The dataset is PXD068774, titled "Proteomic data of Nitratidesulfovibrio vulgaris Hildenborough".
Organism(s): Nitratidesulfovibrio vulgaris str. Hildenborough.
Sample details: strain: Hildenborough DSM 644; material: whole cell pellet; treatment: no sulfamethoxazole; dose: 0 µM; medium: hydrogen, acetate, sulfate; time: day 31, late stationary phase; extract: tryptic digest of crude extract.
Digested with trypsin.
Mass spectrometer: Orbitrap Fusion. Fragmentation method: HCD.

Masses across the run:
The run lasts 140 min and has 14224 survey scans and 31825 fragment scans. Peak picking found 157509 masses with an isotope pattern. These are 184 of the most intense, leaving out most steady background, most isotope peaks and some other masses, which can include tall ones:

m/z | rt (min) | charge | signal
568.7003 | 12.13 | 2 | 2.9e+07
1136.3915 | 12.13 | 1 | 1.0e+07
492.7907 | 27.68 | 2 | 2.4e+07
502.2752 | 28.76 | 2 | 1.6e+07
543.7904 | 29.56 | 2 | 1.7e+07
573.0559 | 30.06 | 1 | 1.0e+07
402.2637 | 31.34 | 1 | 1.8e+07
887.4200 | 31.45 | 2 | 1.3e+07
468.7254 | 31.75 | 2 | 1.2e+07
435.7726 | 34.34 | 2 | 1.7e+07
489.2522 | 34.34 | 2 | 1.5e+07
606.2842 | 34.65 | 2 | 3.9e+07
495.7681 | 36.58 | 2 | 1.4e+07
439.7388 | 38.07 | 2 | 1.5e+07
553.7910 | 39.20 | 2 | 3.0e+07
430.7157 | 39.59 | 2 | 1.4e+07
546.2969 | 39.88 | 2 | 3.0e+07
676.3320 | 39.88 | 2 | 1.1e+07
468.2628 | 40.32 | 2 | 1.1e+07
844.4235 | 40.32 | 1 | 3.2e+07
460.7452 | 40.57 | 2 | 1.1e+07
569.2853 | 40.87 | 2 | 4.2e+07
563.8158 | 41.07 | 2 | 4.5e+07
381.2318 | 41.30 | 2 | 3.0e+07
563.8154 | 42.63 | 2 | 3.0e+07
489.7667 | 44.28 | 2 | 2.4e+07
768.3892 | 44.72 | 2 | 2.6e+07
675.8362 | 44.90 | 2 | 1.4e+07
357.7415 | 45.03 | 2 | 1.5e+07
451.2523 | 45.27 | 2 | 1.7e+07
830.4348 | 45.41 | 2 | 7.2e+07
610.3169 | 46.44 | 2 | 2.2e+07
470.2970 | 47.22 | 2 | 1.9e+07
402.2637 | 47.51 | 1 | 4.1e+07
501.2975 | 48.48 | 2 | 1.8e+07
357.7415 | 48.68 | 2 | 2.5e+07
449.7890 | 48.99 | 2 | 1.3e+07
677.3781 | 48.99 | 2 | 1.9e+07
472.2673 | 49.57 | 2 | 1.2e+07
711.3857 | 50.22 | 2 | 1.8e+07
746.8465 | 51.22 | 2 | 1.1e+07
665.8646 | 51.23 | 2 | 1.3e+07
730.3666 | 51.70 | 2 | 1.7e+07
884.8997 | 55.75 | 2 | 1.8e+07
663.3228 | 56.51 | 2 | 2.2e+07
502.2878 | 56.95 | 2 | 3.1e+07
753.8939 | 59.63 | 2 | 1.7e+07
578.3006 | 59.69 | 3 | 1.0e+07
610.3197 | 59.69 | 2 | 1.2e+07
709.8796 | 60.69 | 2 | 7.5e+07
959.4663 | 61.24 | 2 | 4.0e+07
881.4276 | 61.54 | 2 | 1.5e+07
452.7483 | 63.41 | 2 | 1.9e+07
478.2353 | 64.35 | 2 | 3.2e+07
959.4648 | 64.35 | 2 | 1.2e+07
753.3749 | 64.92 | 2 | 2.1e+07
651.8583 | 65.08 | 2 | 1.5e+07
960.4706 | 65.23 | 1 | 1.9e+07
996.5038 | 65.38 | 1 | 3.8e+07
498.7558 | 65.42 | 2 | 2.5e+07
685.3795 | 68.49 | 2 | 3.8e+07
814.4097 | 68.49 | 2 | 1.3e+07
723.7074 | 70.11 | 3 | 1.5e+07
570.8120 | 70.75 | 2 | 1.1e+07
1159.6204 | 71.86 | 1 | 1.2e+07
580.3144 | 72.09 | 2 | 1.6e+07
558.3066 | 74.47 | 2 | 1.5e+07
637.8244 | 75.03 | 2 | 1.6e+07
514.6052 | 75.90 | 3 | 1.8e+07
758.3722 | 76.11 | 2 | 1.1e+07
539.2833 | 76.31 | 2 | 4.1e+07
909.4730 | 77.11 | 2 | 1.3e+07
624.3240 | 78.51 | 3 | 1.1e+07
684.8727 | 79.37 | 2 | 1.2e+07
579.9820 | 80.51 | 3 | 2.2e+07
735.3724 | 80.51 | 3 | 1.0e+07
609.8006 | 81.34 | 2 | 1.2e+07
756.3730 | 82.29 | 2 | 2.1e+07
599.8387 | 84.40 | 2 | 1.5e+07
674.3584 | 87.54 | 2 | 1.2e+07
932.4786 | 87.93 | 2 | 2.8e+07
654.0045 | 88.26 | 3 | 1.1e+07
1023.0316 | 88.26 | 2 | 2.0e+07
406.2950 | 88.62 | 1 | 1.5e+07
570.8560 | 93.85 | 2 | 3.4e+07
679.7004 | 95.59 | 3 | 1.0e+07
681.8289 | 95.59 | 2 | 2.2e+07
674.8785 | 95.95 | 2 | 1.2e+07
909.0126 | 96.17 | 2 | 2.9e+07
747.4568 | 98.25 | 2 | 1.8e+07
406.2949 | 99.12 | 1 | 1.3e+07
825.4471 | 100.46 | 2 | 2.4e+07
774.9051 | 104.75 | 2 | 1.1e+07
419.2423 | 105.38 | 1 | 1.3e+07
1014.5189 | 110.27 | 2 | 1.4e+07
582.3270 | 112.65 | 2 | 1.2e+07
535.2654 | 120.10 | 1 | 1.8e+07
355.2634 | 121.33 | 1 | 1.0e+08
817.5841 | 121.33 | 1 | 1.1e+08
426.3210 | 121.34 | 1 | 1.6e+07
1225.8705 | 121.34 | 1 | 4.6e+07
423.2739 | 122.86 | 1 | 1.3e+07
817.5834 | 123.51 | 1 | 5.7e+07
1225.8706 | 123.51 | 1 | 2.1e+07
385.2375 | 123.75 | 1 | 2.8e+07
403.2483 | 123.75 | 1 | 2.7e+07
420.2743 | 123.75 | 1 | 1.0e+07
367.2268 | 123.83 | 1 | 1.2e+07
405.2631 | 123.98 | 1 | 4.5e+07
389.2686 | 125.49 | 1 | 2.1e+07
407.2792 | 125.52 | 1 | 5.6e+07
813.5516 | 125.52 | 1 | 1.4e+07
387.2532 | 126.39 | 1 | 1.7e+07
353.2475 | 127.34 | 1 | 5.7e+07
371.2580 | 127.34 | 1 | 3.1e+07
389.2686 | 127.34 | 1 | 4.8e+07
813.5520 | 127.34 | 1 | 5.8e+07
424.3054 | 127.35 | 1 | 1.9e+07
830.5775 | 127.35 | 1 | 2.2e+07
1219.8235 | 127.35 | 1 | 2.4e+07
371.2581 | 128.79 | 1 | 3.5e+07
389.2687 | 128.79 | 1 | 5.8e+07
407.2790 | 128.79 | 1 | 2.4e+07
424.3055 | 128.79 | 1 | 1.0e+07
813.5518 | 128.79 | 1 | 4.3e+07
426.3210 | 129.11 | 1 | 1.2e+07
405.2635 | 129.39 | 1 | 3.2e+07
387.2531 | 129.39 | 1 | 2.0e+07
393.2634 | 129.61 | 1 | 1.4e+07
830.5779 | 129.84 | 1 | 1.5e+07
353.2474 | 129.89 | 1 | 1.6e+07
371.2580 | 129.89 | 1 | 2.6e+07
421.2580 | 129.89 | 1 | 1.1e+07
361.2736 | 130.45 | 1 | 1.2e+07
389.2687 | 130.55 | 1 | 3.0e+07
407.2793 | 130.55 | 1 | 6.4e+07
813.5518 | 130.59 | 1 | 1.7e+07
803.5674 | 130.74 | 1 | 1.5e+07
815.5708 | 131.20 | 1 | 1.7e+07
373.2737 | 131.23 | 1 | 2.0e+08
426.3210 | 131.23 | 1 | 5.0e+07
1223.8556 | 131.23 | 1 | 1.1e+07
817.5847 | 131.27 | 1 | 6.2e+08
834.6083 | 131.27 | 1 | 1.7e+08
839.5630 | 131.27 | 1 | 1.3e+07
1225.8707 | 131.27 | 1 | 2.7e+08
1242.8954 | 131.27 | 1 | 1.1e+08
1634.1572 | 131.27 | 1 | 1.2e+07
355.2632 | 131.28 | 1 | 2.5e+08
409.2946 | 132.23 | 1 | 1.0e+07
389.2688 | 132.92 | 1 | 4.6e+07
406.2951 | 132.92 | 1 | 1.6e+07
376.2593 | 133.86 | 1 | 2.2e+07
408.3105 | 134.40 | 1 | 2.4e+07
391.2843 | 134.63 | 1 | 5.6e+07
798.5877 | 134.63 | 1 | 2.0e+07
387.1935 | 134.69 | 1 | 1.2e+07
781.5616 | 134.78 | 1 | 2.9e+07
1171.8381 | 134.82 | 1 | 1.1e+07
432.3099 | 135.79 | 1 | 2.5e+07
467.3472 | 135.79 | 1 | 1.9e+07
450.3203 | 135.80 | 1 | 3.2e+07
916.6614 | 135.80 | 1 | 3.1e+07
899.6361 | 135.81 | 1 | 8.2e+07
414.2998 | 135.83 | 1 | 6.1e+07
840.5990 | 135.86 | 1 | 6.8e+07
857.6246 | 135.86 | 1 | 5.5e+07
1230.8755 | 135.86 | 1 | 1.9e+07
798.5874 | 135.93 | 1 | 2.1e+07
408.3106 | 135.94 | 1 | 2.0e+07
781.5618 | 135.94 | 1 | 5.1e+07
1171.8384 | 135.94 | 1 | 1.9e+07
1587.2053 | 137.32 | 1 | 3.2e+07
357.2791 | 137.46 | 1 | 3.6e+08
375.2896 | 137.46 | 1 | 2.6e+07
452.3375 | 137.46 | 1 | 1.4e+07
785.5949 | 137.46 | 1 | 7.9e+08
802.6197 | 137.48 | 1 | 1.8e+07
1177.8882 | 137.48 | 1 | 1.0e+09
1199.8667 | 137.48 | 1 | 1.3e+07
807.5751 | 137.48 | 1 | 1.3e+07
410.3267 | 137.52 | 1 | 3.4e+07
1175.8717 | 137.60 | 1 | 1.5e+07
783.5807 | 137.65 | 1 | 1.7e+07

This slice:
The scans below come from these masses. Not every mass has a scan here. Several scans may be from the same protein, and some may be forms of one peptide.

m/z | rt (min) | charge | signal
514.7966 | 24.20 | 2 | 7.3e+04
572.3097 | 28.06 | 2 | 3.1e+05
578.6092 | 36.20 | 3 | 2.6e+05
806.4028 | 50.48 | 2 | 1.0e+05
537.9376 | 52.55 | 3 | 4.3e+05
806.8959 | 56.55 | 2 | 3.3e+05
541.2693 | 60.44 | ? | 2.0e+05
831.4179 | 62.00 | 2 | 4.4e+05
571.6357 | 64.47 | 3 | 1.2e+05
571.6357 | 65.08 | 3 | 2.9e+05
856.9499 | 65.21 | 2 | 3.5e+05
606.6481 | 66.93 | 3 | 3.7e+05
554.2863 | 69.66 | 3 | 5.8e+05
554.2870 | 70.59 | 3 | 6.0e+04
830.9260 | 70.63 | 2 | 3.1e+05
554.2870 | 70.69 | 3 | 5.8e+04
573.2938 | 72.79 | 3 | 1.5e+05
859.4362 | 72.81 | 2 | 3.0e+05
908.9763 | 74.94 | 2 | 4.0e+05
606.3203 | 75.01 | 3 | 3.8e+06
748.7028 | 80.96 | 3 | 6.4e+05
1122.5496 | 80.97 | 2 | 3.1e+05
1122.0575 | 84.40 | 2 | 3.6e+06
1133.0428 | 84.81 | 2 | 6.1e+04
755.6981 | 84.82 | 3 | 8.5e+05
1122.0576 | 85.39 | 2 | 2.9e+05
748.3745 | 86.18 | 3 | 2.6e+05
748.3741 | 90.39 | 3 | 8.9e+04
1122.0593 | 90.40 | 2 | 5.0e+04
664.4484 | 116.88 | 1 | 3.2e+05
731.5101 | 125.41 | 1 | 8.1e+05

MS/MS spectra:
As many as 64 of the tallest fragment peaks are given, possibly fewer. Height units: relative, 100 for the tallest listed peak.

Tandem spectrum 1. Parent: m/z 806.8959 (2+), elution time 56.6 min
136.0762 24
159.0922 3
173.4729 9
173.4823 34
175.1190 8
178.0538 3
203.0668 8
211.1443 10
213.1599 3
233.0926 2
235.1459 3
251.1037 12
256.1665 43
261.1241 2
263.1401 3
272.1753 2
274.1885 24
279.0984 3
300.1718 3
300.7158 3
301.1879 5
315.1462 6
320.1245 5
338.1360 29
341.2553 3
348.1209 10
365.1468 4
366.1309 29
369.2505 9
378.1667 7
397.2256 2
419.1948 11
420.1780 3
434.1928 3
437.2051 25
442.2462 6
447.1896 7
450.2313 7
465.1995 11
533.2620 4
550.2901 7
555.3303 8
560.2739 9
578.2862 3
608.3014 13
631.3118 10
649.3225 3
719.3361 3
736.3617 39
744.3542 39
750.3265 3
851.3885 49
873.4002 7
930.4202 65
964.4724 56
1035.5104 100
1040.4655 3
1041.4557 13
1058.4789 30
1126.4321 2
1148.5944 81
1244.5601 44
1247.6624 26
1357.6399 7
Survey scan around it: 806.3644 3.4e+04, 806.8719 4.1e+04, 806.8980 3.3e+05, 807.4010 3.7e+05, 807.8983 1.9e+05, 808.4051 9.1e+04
Peak assignments:
175.1190  y1
450.2313  y4
608.3014  y6
736.3617  y7
851.3885  y8
964.4724  y9
1035.5104  y10
1148.5944  y11
1247.6624  y12
203.0668  b2
366.1309  b3
465.1995  b4
578.2862  b5
649.3225  b6
719.3361  y7-NH3
348.1209  b3-H2O
447.1896  b4-H2O
560.2739  b5-H2O
631.3118  b6-H2O
338.1360  a3
437.2051  a4
550.2901  a5
213.1599  VL internal
235.1459  YV-CO internal
251.1037  N(+0.98)Y-CO internal
263.1401  YV internal
279.0984  N(+0.98)Y internal
378.1667  N(+0.98)YV internal
136.0762  imm(Y)
Matches: {"SN(+0.98)YVLALDQGTTSSR": 0.99}
Protein: Glycerol kinase (glpK, Q726H4)

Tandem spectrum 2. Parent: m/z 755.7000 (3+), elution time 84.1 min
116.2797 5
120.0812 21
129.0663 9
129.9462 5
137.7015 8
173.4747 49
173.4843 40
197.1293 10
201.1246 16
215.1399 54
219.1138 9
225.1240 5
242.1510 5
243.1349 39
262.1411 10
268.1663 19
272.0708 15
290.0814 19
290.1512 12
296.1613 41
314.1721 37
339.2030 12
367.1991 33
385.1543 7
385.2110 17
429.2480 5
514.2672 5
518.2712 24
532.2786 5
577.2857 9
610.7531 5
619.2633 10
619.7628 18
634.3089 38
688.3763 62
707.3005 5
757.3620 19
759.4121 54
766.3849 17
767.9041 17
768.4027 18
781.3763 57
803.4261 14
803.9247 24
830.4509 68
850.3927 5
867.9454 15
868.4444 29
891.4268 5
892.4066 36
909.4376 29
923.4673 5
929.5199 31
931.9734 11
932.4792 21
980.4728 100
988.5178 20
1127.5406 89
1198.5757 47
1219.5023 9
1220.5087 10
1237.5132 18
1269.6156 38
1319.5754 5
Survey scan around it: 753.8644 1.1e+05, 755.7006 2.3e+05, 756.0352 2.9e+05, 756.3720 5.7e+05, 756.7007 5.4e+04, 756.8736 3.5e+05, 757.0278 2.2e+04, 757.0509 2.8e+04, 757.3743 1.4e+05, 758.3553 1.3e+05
Peak assignments:
518.2712  y4
688.3763  y6
759.4121  y7
830.4509  y8
929.5199  y9
767.9041  y16^2+
803.4261  y17^2+
867.9454  y18^2+
931.9734  y19^2+
988.5178  y20^2+
290.0814  b2
1237.5132  b12
923.4673  y19-NH3^2+
272.0708  b2-H2O
385.1543  b3-H2O
1219.5023  b12-H2O
242.1510  AGI internal
768.4027  y16^2+ M+1
803.9247  y17^2+ M+1
868.4444  y18^2+ M+1
932.4792  y19^2+ M+1
1220.5087  b12-H2O M+1
Matches: {"EC(+57.02)LQEAGIGAADVVAAGITNQR plus a sodium ion in place of a proton (+21.982 Da), site not determined": 0.90}
Protein: Glycerol kinase (glpK, Q726H4)

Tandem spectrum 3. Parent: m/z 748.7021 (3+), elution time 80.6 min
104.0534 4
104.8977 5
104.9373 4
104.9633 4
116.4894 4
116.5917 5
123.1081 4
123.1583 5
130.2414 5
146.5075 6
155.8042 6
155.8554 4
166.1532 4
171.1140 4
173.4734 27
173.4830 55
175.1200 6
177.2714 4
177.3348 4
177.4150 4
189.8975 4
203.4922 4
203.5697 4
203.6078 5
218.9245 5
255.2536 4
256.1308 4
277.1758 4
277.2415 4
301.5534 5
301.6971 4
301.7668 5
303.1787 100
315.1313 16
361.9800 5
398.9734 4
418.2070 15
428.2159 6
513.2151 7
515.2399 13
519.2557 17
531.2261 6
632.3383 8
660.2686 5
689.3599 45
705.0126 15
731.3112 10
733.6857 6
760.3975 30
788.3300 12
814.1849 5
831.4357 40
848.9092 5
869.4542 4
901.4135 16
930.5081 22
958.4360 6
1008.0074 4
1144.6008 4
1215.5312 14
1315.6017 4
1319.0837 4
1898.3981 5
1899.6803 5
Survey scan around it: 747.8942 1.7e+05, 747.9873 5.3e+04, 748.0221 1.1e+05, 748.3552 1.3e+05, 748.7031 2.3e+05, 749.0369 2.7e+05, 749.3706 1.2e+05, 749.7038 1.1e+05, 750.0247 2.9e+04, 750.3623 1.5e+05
Peak assignments:
175.1200  y1
303.1787  y2
418.2070  y3
519.2557  y4
632.3383  y5
689.3599  y6
760.3975  y7
831.4357  y8
930.5081  y9
1144.6008  y11
531.2261  b4
660.2686  b5
731.3112  b6
788.3300  b7
901.4135  b8
958.4360  b9
1215.5312  b12
513.2151  b4-H2O
171.1140  GI internal
315.1313  GAAD internal
Matches: {"EC(+57.02)LQEAGIGAADVVAAGITN(+0.98)QR": 0.98}
Protein: Glycerol kinase (glpK, Q726H4)

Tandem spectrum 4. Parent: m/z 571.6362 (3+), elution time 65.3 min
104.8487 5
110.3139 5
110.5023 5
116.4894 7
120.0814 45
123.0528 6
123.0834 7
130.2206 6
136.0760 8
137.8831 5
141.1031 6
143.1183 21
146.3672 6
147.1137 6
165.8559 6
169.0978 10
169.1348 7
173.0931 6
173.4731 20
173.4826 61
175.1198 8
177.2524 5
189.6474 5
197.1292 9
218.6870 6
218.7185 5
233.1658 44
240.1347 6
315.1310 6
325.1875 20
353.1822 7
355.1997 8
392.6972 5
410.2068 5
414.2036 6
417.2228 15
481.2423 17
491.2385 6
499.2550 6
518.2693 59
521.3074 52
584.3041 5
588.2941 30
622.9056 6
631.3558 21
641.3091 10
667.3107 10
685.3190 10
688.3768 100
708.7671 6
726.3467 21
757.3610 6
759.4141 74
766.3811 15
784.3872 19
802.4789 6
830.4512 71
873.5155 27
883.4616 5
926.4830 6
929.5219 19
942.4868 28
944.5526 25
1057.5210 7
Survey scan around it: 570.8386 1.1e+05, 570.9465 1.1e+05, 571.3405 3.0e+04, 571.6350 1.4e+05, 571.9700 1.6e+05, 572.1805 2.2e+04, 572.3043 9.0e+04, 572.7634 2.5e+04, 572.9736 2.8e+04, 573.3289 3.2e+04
Against scan 2, this peptide measures about 552.19 Da lighter. Recurring here: that scan's y4, y6, y7, y8 and y9. Shifted by that mass: scan 2's b12 to 685.3190 (b8 here).
Peak assignments:
175.1198  y1
417.2228  y3
518.2693  y4
631.3558  y5
688.3768  y6
759.4141  y7
830.4512  y8
929.5219  y9
499.2550  b6
685.3190  b8
784.3872  b9
883.4616  b10
353.1822  b4-H2O
410.2068  b5-H2O
481.2423  b6-H2O
667.3107  b8-H2O
766.3811  b9-H2O
173.0931  a2
315.1310  GAAD internal
Matches: {"EAGIGAADVVAAGITNQR": 0.99}
Protein: Glycerol kinase (glpK, Q726H4)

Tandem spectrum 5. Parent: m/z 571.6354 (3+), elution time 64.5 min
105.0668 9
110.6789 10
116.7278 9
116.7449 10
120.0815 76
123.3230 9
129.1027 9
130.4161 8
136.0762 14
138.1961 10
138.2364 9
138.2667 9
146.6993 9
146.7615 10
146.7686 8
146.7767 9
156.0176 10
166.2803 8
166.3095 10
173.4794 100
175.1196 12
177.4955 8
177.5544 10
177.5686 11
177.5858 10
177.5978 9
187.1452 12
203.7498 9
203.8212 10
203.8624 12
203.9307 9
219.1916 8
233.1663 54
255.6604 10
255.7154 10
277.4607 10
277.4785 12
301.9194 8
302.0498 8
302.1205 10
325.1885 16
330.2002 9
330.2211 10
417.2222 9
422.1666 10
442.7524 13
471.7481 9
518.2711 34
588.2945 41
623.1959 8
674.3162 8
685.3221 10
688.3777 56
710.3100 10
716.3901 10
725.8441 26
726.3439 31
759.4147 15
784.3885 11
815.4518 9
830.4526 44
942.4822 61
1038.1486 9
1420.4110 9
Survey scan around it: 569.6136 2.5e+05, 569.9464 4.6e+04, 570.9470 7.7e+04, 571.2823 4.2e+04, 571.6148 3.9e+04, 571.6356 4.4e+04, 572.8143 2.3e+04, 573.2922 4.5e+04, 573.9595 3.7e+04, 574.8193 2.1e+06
Same precursor as scan 4. The peaks in common include that scan's b8, b9, y1, y3, y4, y6, y7 and y8.
Peak assignments:
175.1196  y1
417.2222  y3
518.2711  y4
688.3777  y6
759.4147  y7
830.4526  y8
685.3221  b8
784.3885  b9
Matches: {"EAGIGAADVVAAGITNQR": 0.90}
Protein: Glycerol kinase (glpK, Q726H4)

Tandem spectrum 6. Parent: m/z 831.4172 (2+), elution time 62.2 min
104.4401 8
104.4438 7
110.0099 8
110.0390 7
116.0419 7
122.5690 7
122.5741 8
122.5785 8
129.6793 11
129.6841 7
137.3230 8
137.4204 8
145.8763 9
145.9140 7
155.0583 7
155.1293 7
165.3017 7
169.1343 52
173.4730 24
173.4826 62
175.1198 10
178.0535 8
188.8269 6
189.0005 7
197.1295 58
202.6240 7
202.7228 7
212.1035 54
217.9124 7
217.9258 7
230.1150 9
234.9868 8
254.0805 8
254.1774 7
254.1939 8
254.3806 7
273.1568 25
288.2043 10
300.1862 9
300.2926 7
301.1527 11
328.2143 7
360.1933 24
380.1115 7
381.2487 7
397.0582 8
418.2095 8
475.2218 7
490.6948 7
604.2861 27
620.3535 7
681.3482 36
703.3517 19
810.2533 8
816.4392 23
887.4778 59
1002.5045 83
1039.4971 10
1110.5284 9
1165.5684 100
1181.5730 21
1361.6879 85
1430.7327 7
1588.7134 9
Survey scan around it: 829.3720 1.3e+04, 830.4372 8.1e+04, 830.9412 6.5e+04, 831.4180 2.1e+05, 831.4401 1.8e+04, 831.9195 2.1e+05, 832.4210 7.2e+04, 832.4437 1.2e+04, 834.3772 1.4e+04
Peak assignments:
175.1198  y1
418.2095  y3
604.2861  y4
703.3517  y5
816.4392  y6
887.4778  y7
1002.5045  y8
1165.5684  y9
1361.6879  y11
681.3482  y11^2+
230.1150  b3
301.1527  b4
212.1035  b3-H2O
273.1568  a4
169.1343  PV-CO internal
197.1295  PV internal
360.1933  PVY internal
475.2218  PVYN(+0.98) internal
Matches: {"ATGAPVYN(+0.98)AIVWQDR": 0.99}
Protein: Glycerol kinase (glpK, Q726H4)

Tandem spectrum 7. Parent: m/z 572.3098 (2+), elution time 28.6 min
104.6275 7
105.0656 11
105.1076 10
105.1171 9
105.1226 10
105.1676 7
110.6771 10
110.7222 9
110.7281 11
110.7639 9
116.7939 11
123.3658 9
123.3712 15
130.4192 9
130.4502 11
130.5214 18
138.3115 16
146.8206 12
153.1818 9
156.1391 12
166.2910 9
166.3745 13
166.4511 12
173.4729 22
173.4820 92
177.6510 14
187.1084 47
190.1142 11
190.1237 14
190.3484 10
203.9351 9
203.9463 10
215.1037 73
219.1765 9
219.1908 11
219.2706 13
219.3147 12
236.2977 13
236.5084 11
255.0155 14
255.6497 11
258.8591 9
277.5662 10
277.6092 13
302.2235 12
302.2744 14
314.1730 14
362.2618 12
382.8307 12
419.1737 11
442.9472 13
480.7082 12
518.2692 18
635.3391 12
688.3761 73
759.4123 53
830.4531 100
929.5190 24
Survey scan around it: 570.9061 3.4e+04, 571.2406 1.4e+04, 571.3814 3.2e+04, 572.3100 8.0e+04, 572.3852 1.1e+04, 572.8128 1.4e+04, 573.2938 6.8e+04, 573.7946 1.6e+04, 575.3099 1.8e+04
Against scan 5, the neutral mass is about 569.28 Da lighter. The peaks in common include scan 5's y4, y6, y7 and y8. Moved by the same mass: that scan's b9 to 215.1037 (b2 here).
Peak assignments:
518.2692  y4
688.3761  y6
759.4123  y7
830.4531  y8
929.5190  y9
215.1037  b2
314.1730  b3
187.1084  a2
Matches: {"DVVAAGITNQR": 0.99}
Protein: Glycerol kinase (glpK, Q726H4)

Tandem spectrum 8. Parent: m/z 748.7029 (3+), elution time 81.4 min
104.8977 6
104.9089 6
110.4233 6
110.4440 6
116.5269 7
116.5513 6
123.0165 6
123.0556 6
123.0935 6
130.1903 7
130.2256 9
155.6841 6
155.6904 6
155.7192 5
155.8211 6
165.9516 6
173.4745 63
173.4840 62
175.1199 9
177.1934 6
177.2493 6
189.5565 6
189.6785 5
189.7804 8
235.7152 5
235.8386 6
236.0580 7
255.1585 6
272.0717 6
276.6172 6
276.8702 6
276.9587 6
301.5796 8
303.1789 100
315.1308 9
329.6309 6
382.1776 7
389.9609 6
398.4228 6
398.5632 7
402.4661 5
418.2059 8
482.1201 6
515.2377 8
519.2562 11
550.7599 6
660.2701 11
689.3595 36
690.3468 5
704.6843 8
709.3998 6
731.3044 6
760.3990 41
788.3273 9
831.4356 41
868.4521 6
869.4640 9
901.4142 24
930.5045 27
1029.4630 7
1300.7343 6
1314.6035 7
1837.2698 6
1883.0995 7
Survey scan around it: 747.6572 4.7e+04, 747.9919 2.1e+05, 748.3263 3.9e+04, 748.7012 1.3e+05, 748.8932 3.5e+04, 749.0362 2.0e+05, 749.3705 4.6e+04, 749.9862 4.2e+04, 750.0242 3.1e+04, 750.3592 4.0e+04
The same precursor as scan 3. Recurring here: scan 3's y1, y2, y3, y4, y6, y7, y8 and y9.
Peak assignments:
175.1199  y1
303.1789  y2
418.2059  y3
519.2562  y4
689.3595  y6
760.3990  y7
831.4356  y8
930.5045  y9
660.2701  b5
731.3044  b6
788.3273  b7
901.4142  b8
1029.4630  b10
1314.6035  b13
272.0717  b2-H2O
315.1308  GAAD internal
Matches: {"EC(+57.02)LQEAGIGAADVVAAGITN(+0.98)QR": 0.98}
Protein: Glycerol kinase (glpK, Q726H4)

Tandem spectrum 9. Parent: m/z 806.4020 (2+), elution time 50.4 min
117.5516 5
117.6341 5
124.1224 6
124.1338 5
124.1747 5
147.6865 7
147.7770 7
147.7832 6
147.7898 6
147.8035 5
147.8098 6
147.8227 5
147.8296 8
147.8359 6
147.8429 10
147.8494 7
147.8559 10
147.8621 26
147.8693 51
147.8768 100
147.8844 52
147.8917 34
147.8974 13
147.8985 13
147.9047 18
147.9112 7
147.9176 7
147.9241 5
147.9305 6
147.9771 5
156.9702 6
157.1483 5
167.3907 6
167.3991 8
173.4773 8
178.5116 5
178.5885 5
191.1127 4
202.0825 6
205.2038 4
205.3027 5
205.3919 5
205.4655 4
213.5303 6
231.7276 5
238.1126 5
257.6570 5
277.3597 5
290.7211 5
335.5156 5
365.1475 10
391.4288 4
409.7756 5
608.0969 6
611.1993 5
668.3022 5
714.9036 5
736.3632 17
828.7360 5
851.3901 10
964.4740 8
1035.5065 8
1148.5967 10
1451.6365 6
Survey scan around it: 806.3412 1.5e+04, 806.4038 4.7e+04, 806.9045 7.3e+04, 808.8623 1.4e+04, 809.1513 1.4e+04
Relative to scan 1, this peptide measures about 0.99 Da lighter. The peaks in common include scan 1's y7, y8, y9, y10 and y11. Shifted by that mass: scan 1's b2 to 202.0825, b3 to 365.1475.
Peak assignments:
736.3632  y7
851.3901  y8
964.4740  y9
1035.5065  y10
1148.5967  y11
202.0825  b2
365.1475  b3
Matches: {"SNYVLALDQGTTSSR": 0.90}
Protein: Glycerol kinase (glpK, Q726H4)

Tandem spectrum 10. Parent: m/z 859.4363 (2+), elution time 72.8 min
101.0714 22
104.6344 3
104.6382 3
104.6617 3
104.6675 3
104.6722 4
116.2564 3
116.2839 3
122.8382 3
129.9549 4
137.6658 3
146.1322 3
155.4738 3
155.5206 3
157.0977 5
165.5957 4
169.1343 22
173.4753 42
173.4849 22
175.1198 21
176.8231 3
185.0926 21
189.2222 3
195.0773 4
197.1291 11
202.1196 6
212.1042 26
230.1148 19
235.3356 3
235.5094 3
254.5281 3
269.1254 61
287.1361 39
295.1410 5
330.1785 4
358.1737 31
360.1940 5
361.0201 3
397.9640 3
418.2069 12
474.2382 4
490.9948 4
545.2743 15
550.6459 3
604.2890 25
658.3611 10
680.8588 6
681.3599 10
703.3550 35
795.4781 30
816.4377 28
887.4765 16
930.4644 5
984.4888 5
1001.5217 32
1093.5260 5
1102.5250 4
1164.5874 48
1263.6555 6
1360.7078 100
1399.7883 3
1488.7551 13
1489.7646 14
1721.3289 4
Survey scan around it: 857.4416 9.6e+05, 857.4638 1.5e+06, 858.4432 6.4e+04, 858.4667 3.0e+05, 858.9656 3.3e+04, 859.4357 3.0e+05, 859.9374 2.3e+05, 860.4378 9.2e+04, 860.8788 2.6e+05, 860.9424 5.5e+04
Relative to scan 6, the neutral mass is about 56.04 Da heavier. Shared peaks include scan 6's y1, y3, y4, y5, y6 and y7.
Peak assignments:
175.1198  y1
418.2069  y3
604.2890  y4
703.3550  y5
816.4377  y6
887.4765  y7
1001.5217  y8
1164.5874  y9
1263.6555  y10
1360.7078  y11
680.8588  y11^2+
1488.7551  y13
230.1148  b2
287.1361  b3
358.1737  b4
984.4888  y8-NH3
212.1042  b2-H2O
269.1254  b3-H2O
101.0714  a1
202.1196  a2
330.1785  a4
169.1343  PV-CO internal
197.1291  PV internal
360.1940  PVY internal
474.2382  PVYN internal
545.2743  PVYNA internal
658.3611  PVYNAI internal
1489.7646  y13 M+1
Matches: {"(+57.02)-ATGAPVYNAIVWQDR": 0.70, "something unlisted": 0.30}
Protein: Glycerol kinase (glpK, Q726H4), if the peptide is right

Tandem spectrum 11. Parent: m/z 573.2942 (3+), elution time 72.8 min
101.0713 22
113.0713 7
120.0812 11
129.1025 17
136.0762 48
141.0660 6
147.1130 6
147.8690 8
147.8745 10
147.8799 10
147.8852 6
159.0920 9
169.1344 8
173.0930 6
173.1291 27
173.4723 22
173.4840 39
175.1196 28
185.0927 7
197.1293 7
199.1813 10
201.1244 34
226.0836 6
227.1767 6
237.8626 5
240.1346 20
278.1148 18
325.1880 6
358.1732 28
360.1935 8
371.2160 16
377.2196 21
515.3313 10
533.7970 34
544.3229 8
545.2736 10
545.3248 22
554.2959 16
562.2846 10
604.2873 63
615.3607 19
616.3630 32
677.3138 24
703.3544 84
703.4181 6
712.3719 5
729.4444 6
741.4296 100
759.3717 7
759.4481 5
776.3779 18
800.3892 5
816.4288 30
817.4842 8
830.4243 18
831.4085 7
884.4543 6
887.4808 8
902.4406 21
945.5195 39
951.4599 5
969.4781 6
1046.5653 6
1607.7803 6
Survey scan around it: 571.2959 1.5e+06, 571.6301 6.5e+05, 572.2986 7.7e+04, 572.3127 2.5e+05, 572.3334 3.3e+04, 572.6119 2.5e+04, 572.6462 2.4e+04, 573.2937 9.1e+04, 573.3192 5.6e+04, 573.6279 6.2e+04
Against scan 6, the neutral mass is about 56.04 Da heavier. Recurring here: that scan's y1, y4, y5 and y7.
Peak assignments:
175.1196  y1
604.2873  y4
703.3544  y5
887.4808  y7
358.1732  b4
554.2959  b6
831.4085  b8
902.4406  b9
101.0713  a1
325.1880  GAPV internal
360.1935  PVY internal
545.2736  PVYNA internal
136.0762  imm(Y)
159.0920  imm(W)
Matches: {"(+57.02)-ATGAPVYNAIVWQDR": 0.50, "something unlisted": 0.50}
Protein: Glycerol kinase (glpK, Q726H4), if the peptide is right

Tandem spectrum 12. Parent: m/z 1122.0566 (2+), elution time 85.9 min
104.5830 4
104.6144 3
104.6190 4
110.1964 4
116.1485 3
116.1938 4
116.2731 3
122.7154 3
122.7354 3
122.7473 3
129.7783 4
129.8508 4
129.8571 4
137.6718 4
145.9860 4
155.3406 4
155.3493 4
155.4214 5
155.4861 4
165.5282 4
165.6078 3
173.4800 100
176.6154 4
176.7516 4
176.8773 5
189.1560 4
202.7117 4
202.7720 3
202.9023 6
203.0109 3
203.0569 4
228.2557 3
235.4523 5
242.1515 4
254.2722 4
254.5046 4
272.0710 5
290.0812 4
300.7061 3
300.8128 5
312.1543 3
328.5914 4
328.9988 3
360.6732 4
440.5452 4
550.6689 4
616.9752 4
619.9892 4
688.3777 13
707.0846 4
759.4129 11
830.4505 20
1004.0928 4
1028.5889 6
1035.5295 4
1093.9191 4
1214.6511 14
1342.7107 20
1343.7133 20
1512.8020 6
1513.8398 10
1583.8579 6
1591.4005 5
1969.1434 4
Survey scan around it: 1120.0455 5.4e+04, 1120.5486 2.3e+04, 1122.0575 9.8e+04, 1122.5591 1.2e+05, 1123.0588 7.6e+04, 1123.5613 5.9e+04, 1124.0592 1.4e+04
Relative to scan 3, the neutral mass is about 0.99 Da lighter. Moved by the same mass: scan 3's y6 to 688.3777, y7 to 759.4129, y8 to 830.4505.
Peak assignments:
688.3777  y6
759.4129  y7
830.4505  y8
1028.5889  y10
1214.6511  y12
1342.7107  y14
1583.8579  y17
290.0812  b2
272.0710  b2-H2O
242.1515  AGI internal
1343.7133  y14 M+1
Matches: {"EC(+57.02)LQEAGIGAADVVAAGITNQR": 0.90}
Protein: Glycerol kinase (glpK, Q726H4)

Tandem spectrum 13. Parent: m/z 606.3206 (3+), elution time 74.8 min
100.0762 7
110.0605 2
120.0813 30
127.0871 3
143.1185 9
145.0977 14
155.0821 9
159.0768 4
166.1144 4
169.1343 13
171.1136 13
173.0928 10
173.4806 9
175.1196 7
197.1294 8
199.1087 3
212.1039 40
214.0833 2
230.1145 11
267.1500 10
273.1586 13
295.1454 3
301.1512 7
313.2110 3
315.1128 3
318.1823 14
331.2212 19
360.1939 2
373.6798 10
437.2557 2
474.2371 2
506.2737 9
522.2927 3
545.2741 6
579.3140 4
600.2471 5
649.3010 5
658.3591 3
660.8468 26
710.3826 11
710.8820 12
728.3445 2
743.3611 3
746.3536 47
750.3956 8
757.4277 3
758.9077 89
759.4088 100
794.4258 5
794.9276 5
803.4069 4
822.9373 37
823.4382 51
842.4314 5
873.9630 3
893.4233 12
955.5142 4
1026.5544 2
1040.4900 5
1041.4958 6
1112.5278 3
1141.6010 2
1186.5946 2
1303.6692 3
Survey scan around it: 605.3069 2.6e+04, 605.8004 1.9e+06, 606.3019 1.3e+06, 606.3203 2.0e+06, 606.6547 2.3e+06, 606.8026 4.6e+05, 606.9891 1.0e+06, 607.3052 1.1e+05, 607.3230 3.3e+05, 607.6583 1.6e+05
Against scan 6, the neutral mass is about 155.12 Da heavier. The peaks in common include that scan's b3, b4 and y1. Moved by the same mass, divided by the ion's charge: scan 6's y11^2+ to 758.9077 (y12^2+ here).
Peak assignments:
175.1196  y1
331.2212  y2
166.1144  y2^2+
522.2927  y8^2+
579.3140  y9^2+
660.8468  y10^2+
710.3826  y11^2+
758.9077  y12^2+
794.4258  y13^2+
822.9373  y14^2+
173.0928  b2
230.1145  b3
301.1512  b4
313.2110  y2-H2O
743.3611  y5-NH3
842.4314  y6-NH3
955.5142  y7-NH3
1026.5544  y8-NH3
1303.6692  y10-NH3
750.3956  y12-NH3^2+
155.0821  b2-H2O
212.1039  b3-H2O
145.0977  a2
273.1586  a4
159.0768  TG internal
169.1343  PV-CO internal
197.1294  PV internal
360.1939  PVY internal
474.2371  PVYN internal
545.2741  PVYNA internal
658.3591  PVYNAI internal
710.8820  y11^2+ M+1
759.4088  y12^2+ M+1
794.9276  y13^2+ M+1
823.4382  y14^2+ M+1
Matches: {"ATGAPVYNAIVWQDRR": 0.99}
Protein: Glycerol kinase (glpK, Q726H4)
Apparently also in the isolation window: VAFFPGC(+57.02)LGDK, 2+, precursor 605.80. Ions: b2 171.1136, b3 318.1823, y6 649.3010, y7 746.3536, y8 893.4233, y9 1040.4900

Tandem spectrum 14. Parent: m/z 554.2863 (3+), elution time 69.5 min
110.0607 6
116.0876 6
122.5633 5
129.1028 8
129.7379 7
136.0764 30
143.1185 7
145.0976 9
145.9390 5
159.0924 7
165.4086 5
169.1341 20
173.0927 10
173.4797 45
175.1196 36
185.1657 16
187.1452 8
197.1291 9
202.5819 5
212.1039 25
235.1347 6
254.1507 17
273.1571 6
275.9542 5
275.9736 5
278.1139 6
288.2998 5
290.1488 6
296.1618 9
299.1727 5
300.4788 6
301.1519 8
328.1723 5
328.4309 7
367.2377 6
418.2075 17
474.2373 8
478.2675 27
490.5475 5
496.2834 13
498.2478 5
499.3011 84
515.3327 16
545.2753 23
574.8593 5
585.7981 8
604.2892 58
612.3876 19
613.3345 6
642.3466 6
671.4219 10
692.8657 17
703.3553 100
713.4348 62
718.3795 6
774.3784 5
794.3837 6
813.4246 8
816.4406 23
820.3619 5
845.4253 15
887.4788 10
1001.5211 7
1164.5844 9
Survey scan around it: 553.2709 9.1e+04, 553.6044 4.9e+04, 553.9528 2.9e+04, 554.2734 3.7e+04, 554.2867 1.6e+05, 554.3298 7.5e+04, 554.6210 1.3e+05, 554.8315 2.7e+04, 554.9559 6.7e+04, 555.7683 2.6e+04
Relative to scan 6, this peptide measures about 0.98 Da lighter. Recurring here: scan 6's b4, y1, y3, y4, y5, y6 and y7. Shifted by that mass: that scan's y8 to 1001.5211, y9 to 1164.5844.
Peak assignments:
175.1196  y1
290.1488  y2
418.2075  y3
604.2892  y4
703.3553  y5
816.4406  y6
887.4788  y7
1001.5211  y8
1164.5844  y9
173.0927  b2
301.1519  b4
774.3784  b8
845.4253  b9
212.1039  b3-H2O
145.0976  a2
273.1571  a4
299.1727  NAI internal
474.2373  PVYN internal
545.2753  PVYNA internal
136.0764  imm(Y)
159.0924  imm(W)
Matches: {"ATGAPVYNAIVWQDR": 0.99}
Protein: Glycerol kinase (glpK, Q726H4)

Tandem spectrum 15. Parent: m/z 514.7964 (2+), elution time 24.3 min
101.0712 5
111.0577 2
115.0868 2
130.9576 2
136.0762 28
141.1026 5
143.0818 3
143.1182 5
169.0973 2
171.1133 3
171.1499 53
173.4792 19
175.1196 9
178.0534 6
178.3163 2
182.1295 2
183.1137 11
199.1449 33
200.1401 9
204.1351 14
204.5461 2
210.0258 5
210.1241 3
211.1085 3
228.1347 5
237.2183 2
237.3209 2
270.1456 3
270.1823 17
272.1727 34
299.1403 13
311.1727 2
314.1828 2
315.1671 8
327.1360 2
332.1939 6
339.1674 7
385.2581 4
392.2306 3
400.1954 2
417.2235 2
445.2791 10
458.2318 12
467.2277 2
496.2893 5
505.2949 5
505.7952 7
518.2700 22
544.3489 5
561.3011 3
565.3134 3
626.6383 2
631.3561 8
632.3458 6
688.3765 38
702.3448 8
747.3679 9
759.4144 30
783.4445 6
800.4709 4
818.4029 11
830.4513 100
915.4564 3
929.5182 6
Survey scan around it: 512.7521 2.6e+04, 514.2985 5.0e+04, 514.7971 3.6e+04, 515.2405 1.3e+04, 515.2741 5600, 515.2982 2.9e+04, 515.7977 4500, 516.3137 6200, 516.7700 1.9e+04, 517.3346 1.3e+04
Relative to scan 7, the neutral mass is about 115.03 Da lighter. Shared peaks include that scan's y4, y6, y7, y8 and y9. Shifted by that mass: scan 7's b3 to 199.1449 (b2 here).
Peak assignments:
175.1196  y1
417.2235  y3
518.2700  y4
631.3561  y5
688.3765  y6
759.4144  y7
830.4513  y8
929.5182  y9
199.1449  b2
270.1823  b3
400.1954  y3-NH3
171.1499  a2
505.7952  prec-H2O^2+
115.0868  AA-CO internal
143.0818  AA internal
143.1182  VA-CO internal
171.1133  VA internal
101.0712  imm(Q)
Matches: {"VVAAGITNQR": 0.99}
Protein: Glycerol kinase (glpK, Q726H4)

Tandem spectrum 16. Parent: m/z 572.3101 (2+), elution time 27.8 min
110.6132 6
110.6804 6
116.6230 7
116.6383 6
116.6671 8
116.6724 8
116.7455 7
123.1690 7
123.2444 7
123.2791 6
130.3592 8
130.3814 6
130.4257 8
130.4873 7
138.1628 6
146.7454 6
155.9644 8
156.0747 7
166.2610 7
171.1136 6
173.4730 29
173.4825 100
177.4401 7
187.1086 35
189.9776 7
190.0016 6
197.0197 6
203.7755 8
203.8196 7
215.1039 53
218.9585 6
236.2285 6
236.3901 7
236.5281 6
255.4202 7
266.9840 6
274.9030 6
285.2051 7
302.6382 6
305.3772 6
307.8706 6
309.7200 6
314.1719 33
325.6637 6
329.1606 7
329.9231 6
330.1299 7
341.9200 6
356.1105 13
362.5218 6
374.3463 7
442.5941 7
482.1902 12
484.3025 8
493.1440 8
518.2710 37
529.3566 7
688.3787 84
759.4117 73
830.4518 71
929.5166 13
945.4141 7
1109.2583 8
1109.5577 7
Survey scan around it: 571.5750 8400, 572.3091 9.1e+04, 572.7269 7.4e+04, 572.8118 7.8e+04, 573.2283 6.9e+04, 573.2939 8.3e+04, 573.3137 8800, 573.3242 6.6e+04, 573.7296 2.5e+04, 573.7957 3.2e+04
Same precursor as scan 7. Shared peaks include that scan's b2, b3, y4, y6, y7, y8 and y9.
Peak assignments:
518.2710  y4
688.3787  y6
759.4117  y7
830.4518  y8
929.5166  y9
215.1039  b2
314.1719  b3
187.1086  a2
171.1136  VA internal
Matches: {"DVVAAGITNQR": 0.99}
Protein: Glycerol kinase (glpK, Q726H4)

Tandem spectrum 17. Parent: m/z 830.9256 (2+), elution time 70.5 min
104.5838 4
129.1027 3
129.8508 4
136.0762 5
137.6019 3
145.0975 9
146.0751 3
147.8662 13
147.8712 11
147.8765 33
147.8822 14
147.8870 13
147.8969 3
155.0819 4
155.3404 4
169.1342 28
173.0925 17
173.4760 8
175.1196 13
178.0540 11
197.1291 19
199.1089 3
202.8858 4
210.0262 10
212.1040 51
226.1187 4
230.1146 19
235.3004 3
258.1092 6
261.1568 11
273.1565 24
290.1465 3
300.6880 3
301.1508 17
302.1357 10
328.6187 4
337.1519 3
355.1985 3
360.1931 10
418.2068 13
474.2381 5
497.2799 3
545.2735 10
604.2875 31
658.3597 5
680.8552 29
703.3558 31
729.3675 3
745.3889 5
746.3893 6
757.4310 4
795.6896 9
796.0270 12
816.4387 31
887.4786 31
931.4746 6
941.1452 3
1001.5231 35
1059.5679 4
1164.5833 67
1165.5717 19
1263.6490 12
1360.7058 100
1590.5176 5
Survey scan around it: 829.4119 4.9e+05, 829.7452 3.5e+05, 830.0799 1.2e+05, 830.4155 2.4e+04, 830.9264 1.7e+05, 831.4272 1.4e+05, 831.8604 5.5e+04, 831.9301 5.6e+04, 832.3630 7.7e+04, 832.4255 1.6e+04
The same neutral mass as scan 14, at another charge. The peaks in common include that scan's y2, y3, y4, y5, y6, y7, y8 and y9.
Peak assignments:
175.1196  y1
290.1465  y2
418.2068  y3
604.2875  y4
703.3558  y5
816.4387  y6
887.4786  y7
1001.5231  y8
1164.5833  y9
1263.6490  y10
1360.7058  y11
680.8552  y11^2+
173.0925  b2
230.1146  b3
301.1508  b4
497.2799  b6
155.0819  b2-H2O
212.1040  b3-H2O
145.0975  a2
273.1565  a4
169.1342  PV-CO internal
197.1291  PV internal
226.1187  GAP internal
360.1931  PVY internal
474.2381  PVYN internal
545.2735  PVYNA internal
658.3597  PVYNAI internal
136.0762  imm(Y)
Matches: {"ATGAPVYNAIVWQDR": 0.99}
Protein: Glycerol kinase (glpK, Q726H4)

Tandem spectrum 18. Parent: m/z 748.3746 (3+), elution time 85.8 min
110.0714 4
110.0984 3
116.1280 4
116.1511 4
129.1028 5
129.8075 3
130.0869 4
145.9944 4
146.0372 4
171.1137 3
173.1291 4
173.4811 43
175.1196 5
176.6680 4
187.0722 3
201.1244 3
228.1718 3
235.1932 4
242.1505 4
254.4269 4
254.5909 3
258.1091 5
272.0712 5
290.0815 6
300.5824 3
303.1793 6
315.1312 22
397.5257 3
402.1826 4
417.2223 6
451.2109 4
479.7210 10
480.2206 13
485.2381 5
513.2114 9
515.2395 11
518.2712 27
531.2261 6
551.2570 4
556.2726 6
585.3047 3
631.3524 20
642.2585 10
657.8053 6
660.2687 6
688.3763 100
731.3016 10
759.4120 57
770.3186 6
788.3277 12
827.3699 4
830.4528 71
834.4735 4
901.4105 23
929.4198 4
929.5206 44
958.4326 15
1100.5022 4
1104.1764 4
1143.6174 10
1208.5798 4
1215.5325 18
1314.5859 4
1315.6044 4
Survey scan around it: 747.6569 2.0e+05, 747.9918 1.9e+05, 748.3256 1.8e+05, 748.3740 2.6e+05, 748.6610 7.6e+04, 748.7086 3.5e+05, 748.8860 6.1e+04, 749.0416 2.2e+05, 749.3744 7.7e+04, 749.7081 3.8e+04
The same neutral mass as scan 12, at another charge and at about the same time. Recurring here: scan 12's b2, y6, y7 and y8.
Peak assignments:
175.1196  y1
303.1793  y2
417.2223  y3
518.2712  y4
631.3524  y5
688.3763  y6
759.4120  y7
830.4528  y8
929.5206  y9
1143.6174  y11
290.0815  b2
531.2261  b4
660.2687  b5
731.3016  b6
788.3277  b7
901.4105  b8
958.4326  b9
1100.5022  b11
1215.5325  b12
272.0712  b2-H2O
513.2114  b4-H2O
642.2585  b5-H2O
770.3186  b7-H2O
171.1137  GI internal
187.0722  AD internal
242.1505  LQ internal
258.1091  QE internal
315.1312  GAAD internal
402.1826  C(+57.02)LQ internal
Matches: {"EC(+57.02)LQEAGIGAADVVAAGITNQR": 0.99}
Protein: Glycerol kinase (glpK, Q726H4)

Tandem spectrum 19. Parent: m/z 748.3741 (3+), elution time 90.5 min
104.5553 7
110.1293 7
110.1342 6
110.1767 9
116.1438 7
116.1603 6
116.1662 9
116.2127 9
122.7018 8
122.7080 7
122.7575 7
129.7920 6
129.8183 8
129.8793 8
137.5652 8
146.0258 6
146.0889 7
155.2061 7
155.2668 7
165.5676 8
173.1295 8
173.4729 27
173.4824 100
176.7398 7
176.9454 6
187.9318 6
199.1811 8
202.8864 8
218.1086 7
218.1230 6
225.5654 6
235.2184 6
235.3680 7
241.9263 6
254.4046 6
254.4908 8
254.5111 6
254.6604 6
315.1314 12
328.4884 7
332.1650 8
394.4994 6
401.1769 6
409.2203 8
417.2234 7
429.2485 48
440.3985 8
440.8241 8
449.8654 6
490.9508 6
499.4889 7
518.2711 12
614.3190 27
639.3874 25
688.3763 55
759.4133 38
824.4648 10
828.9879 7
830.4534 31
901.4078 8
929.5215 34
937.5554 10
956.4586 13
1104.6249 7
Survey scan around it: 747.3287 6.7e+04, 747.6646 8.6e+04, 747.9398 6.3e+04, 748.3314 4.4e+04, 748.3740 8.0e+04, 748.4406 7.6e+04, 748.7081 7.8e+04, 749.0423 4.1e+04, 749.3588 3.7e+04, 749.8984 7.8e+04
Same precursor as scan 18, but 5 min later. Recurring here: scan 18's b8, y3, y4, y6, y7, y8 and y9.
Peak assignments:
417.2234  y3
518.2711  y4
688.3763  y6
759.4133  y7
830.4534  y8
929.5215  y9
901.4078  b8
315.1314  GAAD internal
Matches: {"EC(+57.02)LQEAGIGAADVVAAGITNQR": 0.90}
Protein: Glycerol kinase (glpK, Q726H4)

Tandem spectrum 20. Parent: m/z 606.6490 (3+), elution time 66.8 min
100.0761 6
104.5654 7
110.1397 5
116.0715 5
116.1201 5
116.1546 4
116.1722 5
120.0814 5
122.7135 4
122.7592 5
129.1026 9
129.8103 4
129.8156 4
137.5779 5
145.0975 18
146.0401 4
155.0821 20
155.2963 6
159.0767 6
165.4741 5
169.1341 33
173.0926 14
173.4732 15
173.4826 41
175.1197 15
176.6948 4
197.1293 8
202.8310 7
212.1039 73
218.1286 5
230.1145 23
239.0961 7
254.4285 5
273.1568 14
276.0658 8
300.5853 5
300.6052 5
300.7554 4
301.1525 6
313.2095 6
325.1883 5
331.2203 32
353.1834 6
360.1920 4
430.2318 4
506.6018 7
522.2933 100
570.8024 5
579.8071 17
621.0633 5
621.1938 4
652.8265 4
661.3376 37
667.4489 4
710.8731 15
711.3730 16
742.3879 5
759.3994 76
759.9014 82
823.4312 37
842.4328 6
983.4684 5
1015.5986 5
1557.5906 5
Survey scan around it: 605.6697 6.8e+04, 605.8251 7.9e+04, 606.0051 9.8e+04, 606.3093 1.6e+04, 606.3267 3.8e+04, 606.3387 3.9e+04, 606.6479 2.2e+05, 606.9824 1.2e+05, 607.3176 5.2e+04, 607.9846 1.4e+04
Compared with scan 13, this peptide measures about 0.99 Da heavier. Recurring here: scan 13's b2, b3, b4, y1, y2 and y8^2+. Moved by the same mass, divided by the ion's charge: that scan's y9^2+ to 579.8071, y10^2+ to 661.3376, y11^2+ to 710.8731, y12^2+ to 759.3994, y14^2+ to 823.4312.
Peak assignments:
175.1197  y1
331.2203  y2
430.2318  y6^2+
522.2933  y8^2+
579.8071  y9^2+
661.3376  y10^2+
710.8731  y11^2+
759.3994  y12^2+
823.4312  y14^2+
173.0926  b2
230.1145  b3
301.1525  b4
313.2095  y2-H2O
842.4328  y6-NH3
570.8024  y9-H2O^2+
652.8265  y10-NH3^2+
155.0821  b2-H2O
212.1039  b3-H2O
145.0975  a2
273.1568  a4
159.0767  TG internal
169.1341  PV-CO internal
197.1293  PV internal
325.1883  GAPV internal
360.1920  PVY internal
711.3730  y11^2+ M+1
759.9014  y12^2+ M+1
Matches: {"ATGAPVYN(+0.98)AIVWQDRR": 0.99}
Protein: Glycerol kinase (glpK, Q726H4)

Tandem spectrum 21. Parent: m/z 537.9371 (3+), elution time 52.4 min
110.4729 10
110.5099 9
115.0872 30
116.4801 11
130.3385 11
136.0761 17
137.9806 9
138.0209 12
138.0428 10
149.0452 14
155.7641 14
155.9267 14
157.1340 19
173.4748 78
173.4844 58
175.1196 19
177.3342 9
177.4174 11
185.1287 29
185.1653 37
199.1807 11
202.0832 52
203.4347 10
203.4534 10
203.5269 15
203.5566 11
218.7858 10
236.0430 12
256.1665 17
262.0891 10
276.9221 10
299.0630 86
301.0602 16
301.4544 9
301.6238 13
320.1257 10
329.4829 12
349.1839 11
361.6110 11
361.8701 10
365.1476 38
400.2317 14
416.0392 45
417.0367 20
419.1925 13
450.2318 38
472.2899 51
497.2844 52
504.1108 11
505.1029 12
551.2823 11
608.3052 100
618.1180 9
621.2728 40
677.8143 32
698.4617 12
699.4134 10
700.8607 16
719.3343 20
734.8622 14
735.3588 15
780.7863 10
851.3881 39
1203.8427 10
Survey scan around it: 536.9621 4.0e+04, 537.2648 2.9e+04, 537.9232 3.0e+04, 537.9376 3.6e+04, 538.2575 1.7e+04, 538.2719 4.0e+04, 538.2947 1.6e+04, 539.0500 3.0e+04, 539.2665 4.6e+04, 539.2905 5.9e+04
Same neutral mass as scan 9, in a different charge state, but 2 min later. Shared peaks include scan 9's b2, b3 and y8.
Peak assignments:
175.1196  y1
349.1839  y3
450.2318  y4
551.2823  y5
608.3052  y6
851.3881  y8
202.0832  b2
365.1476  b3
719.3343  y7-NH3
136.0761  imm(Y)
Matches: {"SNYVLALDQGTTSSR": 0.99}
Protein: Glycerol kinase (glpK, Q726H4)

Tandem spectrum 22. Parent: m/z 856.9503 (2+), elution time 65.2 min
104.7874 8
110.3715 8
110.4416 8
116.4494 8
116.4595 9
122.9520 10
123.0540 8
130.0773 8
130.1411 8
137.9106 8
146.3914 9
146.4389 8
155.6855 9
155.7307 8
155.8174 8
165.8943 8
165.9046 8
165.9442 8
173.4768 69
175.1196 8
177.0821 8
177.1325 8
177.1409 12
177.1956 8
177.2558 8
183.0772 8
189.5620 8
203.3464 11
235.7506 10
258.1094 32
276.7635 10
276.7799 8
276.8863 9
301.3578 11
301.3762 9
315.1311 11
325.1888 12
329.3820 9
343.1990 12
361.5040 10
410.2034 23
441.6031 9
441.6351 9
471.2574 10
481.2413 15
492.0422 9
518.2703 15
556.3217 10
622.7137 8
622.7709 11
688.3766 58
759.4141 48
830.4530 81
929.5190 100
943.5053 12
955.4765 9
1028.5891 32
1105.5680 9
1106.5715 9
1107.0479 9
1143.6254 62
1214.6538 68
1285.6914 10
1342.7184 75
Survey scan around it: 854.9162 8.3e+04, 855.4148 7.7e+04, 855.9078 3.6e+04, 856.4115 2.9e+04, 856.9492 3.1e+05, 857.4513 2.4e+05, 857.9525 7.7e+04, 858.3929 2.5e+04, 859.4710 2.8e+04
The same neutral mass as scan 4, in a different charge state and at about the same time. The peaks in common include that scan's y1, y4, y6, y7, y8 and y9.
Peak assignments:
175.1196  y1
518.2703  y4
688.3766  y6
759.4141  y7
830.4530  y8
929.5190  y9
1028.5891  y10
1143.6254  y11
1214.6538  y12
1285.6914  y13
1342.7184  y14
258.1094  b3
183.0772  b2-H2O
410.2034  b5-H2O
481.2413  b6-H2O
315.1311  GAAD internal
343.1990  AGIT internal
Matches: {"EAGIGAADVVAAGITNQR": 0.99}
Protein: Glycerol kinase (glpK, Q726H4)

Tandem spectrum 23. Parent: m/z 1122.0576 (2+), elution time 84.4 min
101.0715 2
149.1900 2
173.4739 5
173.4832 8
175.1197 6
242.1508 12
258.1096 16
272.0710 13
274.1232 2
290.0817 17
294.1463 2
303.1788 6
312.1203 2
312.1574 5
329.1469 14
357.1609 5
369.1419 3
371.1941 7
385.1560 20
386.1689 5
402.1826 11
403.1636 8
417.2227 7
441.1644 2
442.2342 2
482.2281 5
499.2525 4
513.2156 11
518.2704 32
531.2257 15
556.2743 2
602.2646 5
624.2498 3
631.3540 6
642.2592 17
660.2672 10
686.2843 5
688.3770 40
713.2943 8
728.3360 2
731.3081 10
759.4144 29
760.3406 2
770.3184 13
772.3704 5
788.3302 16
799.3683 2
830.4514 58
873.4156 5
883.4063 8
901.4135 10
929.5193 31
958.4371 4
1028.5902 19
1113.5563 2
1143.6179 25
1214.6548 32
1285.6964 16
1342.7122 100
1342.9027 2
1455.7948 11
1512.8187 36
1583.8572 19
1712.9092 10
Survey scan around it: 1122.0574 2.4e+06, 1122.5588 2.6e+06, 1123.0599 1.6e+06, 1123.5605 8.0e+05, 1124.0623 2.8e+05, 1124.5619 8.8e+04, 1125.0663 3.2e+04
Same neutral mass as scan 19, at another charge, but 6 min earlier. The peaks in common include that scan's b8, y3, y4, y6, y7, y8 and y9.
Peak assignments:
175.1197  y1
303.1788  y2
417.2227  y3
518.2704  y4
631.3540  y5
688.3770  y6
759.4144  y7
830.4514  y8
929.5193  y9
1028.5902  y10
1143.6179  y11
1214.6548  y12
1285.6964  y13
1342.7122  y14
1455.7948  y15
1512.8187  y16
1583.8572  y17
1712.9092  y18
290.0817  b2
403.1636  b3
531.2257  b4
660.2672  b5
731.3081  b6
788.3302  b7
901.4135  b8
958.4371  b9
272.0710  b2-H2O
385.1560  b3-H2O
513.2156  b4-H2O
642.2592  b5-H2O
713.2943  b6-H2O
770.3184  b7-H2O
883.4063  b8-H2O
873.4156  a8
1113.5563  prec-NH3^2+
242.1508  LQ internal
258.1096  QE internal
274.1232  C(+57.02)L internal
329.1469  QEA internal
371.1941  LQE internal
386.1689  QEAG internal
402.1826  C(+57.02)LQ internal
442.2342  LQEA internal
101.0715  imm(Q)
Matches: {"EC(+57.02)LQEAGIGAADVVAAGITNQR": 0.99}
Protein: Glycerol kinase (glpK, Q726H4)

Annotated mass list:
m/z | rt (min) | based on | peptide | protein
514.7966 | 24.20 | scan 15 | VVAAGITNQR | glpK
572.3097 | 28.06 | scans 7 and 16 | DVVAAGITNQR | glpK
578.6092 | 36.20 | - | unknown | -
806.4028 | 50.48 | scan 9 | SNYVLALDQGTTSSR | glpK
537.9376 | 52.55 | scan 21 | SNYVLALDQGTTSSR | glpK
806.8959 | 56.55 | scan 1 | SN(+0.98)YVLALDQGTTSSR | glpK
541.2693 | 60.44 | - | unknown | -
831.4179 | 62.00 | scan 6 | ATGAPVYN(+0.98)AIVWQDR | glpK
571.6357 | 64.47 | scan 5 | EAGIGAADVVAAGITNQR | glpK
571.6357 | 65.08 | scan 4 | EAGIGAADVVAAGITNQR | glpK
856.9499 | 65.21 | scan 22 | EAGIGAADVVAAGITNQR | glpK
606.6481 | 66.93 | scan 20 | ATGAPVYN(+0.98)AIVWQDRR | glpK
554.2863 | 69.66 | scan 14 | ATGAPVYNAIVWQDR | glpK
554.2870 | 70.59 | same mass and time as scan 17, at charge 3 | ATGAPVYNAIVWQDR | glpK
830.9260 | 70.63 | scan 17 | ATGAPVYNAIVWQDR | glpK
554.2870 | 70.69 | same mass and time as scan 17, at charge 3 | ATGAPVYNAIVWQDR | glpK
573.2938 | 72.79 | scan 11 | (+57.02)-ATGAPVYNAIVWQDR (uncertain) | glpK, if the peptide is right
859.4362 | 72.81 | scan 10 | (+57.02)-ATGAPVYNAIVWQDR (uncertain) | glpK, if the peptide is right
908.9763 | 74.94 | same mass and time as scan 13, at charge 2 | ATGAPVYNAIVWQDRR | glpK
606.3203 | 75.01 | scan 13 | ATGAPVYNAIVWQDRR | glpK
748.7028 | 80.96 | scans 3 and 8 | EC(+57.02)LQEAGIGAADVVAAGITN(+0.98)QR | glpK
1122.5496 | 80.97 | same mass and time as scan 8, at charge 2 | EC(+57.02)LQEAGIGAADVVAAGITN(+0.98)QR | glpK
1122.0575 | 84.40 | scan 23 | EC(+57.02)LQEAGIGAADVVAAGITNQR | glpK
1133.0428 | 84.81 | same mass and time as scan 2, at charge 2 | EC(+57.02)LQEAGIGAADVVAAGITNQR and a sodium ion in place of a proton (+21.982 Da), position not fixed by the fragments | glpK
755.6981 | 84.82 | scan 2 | EC(+57.02)LQEAGIGAADVVAAGITNQR, carrying a sodium ion in place of a proton (+21.982 Da) at an undetermined site | glpK
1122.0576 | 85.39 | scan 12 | EC(+57.02)LQEAGIGAADVVAAGITNQR | glpK
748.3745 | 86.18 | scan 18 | EC(+57.02)LQEAGIGAADVVAAGITNQR | glpK
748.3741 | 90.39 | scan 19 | EC(+57.02)LQEAGIGAADVVAAGITNQR | glpK
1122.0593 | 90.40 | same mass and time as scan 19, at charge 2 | EC(+57.02)LQEAGIGAADVVAAGITNQR | glpK
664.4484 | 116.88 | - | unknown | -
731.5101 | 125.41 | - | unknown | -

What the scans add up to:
- Scans 1, 2, 3, 4, 5, 6, 7, 8, 9, 12, 13, 14, 15, 16, 17, 18, 19, 20, 21, 22 and 23: 7 peptides of Glycerol kinase (glpK, Q726H4). These scans cover residues 2-16, 61-82 and 91-106 of its 497 residues. Scans 10 and 11 may belong here too.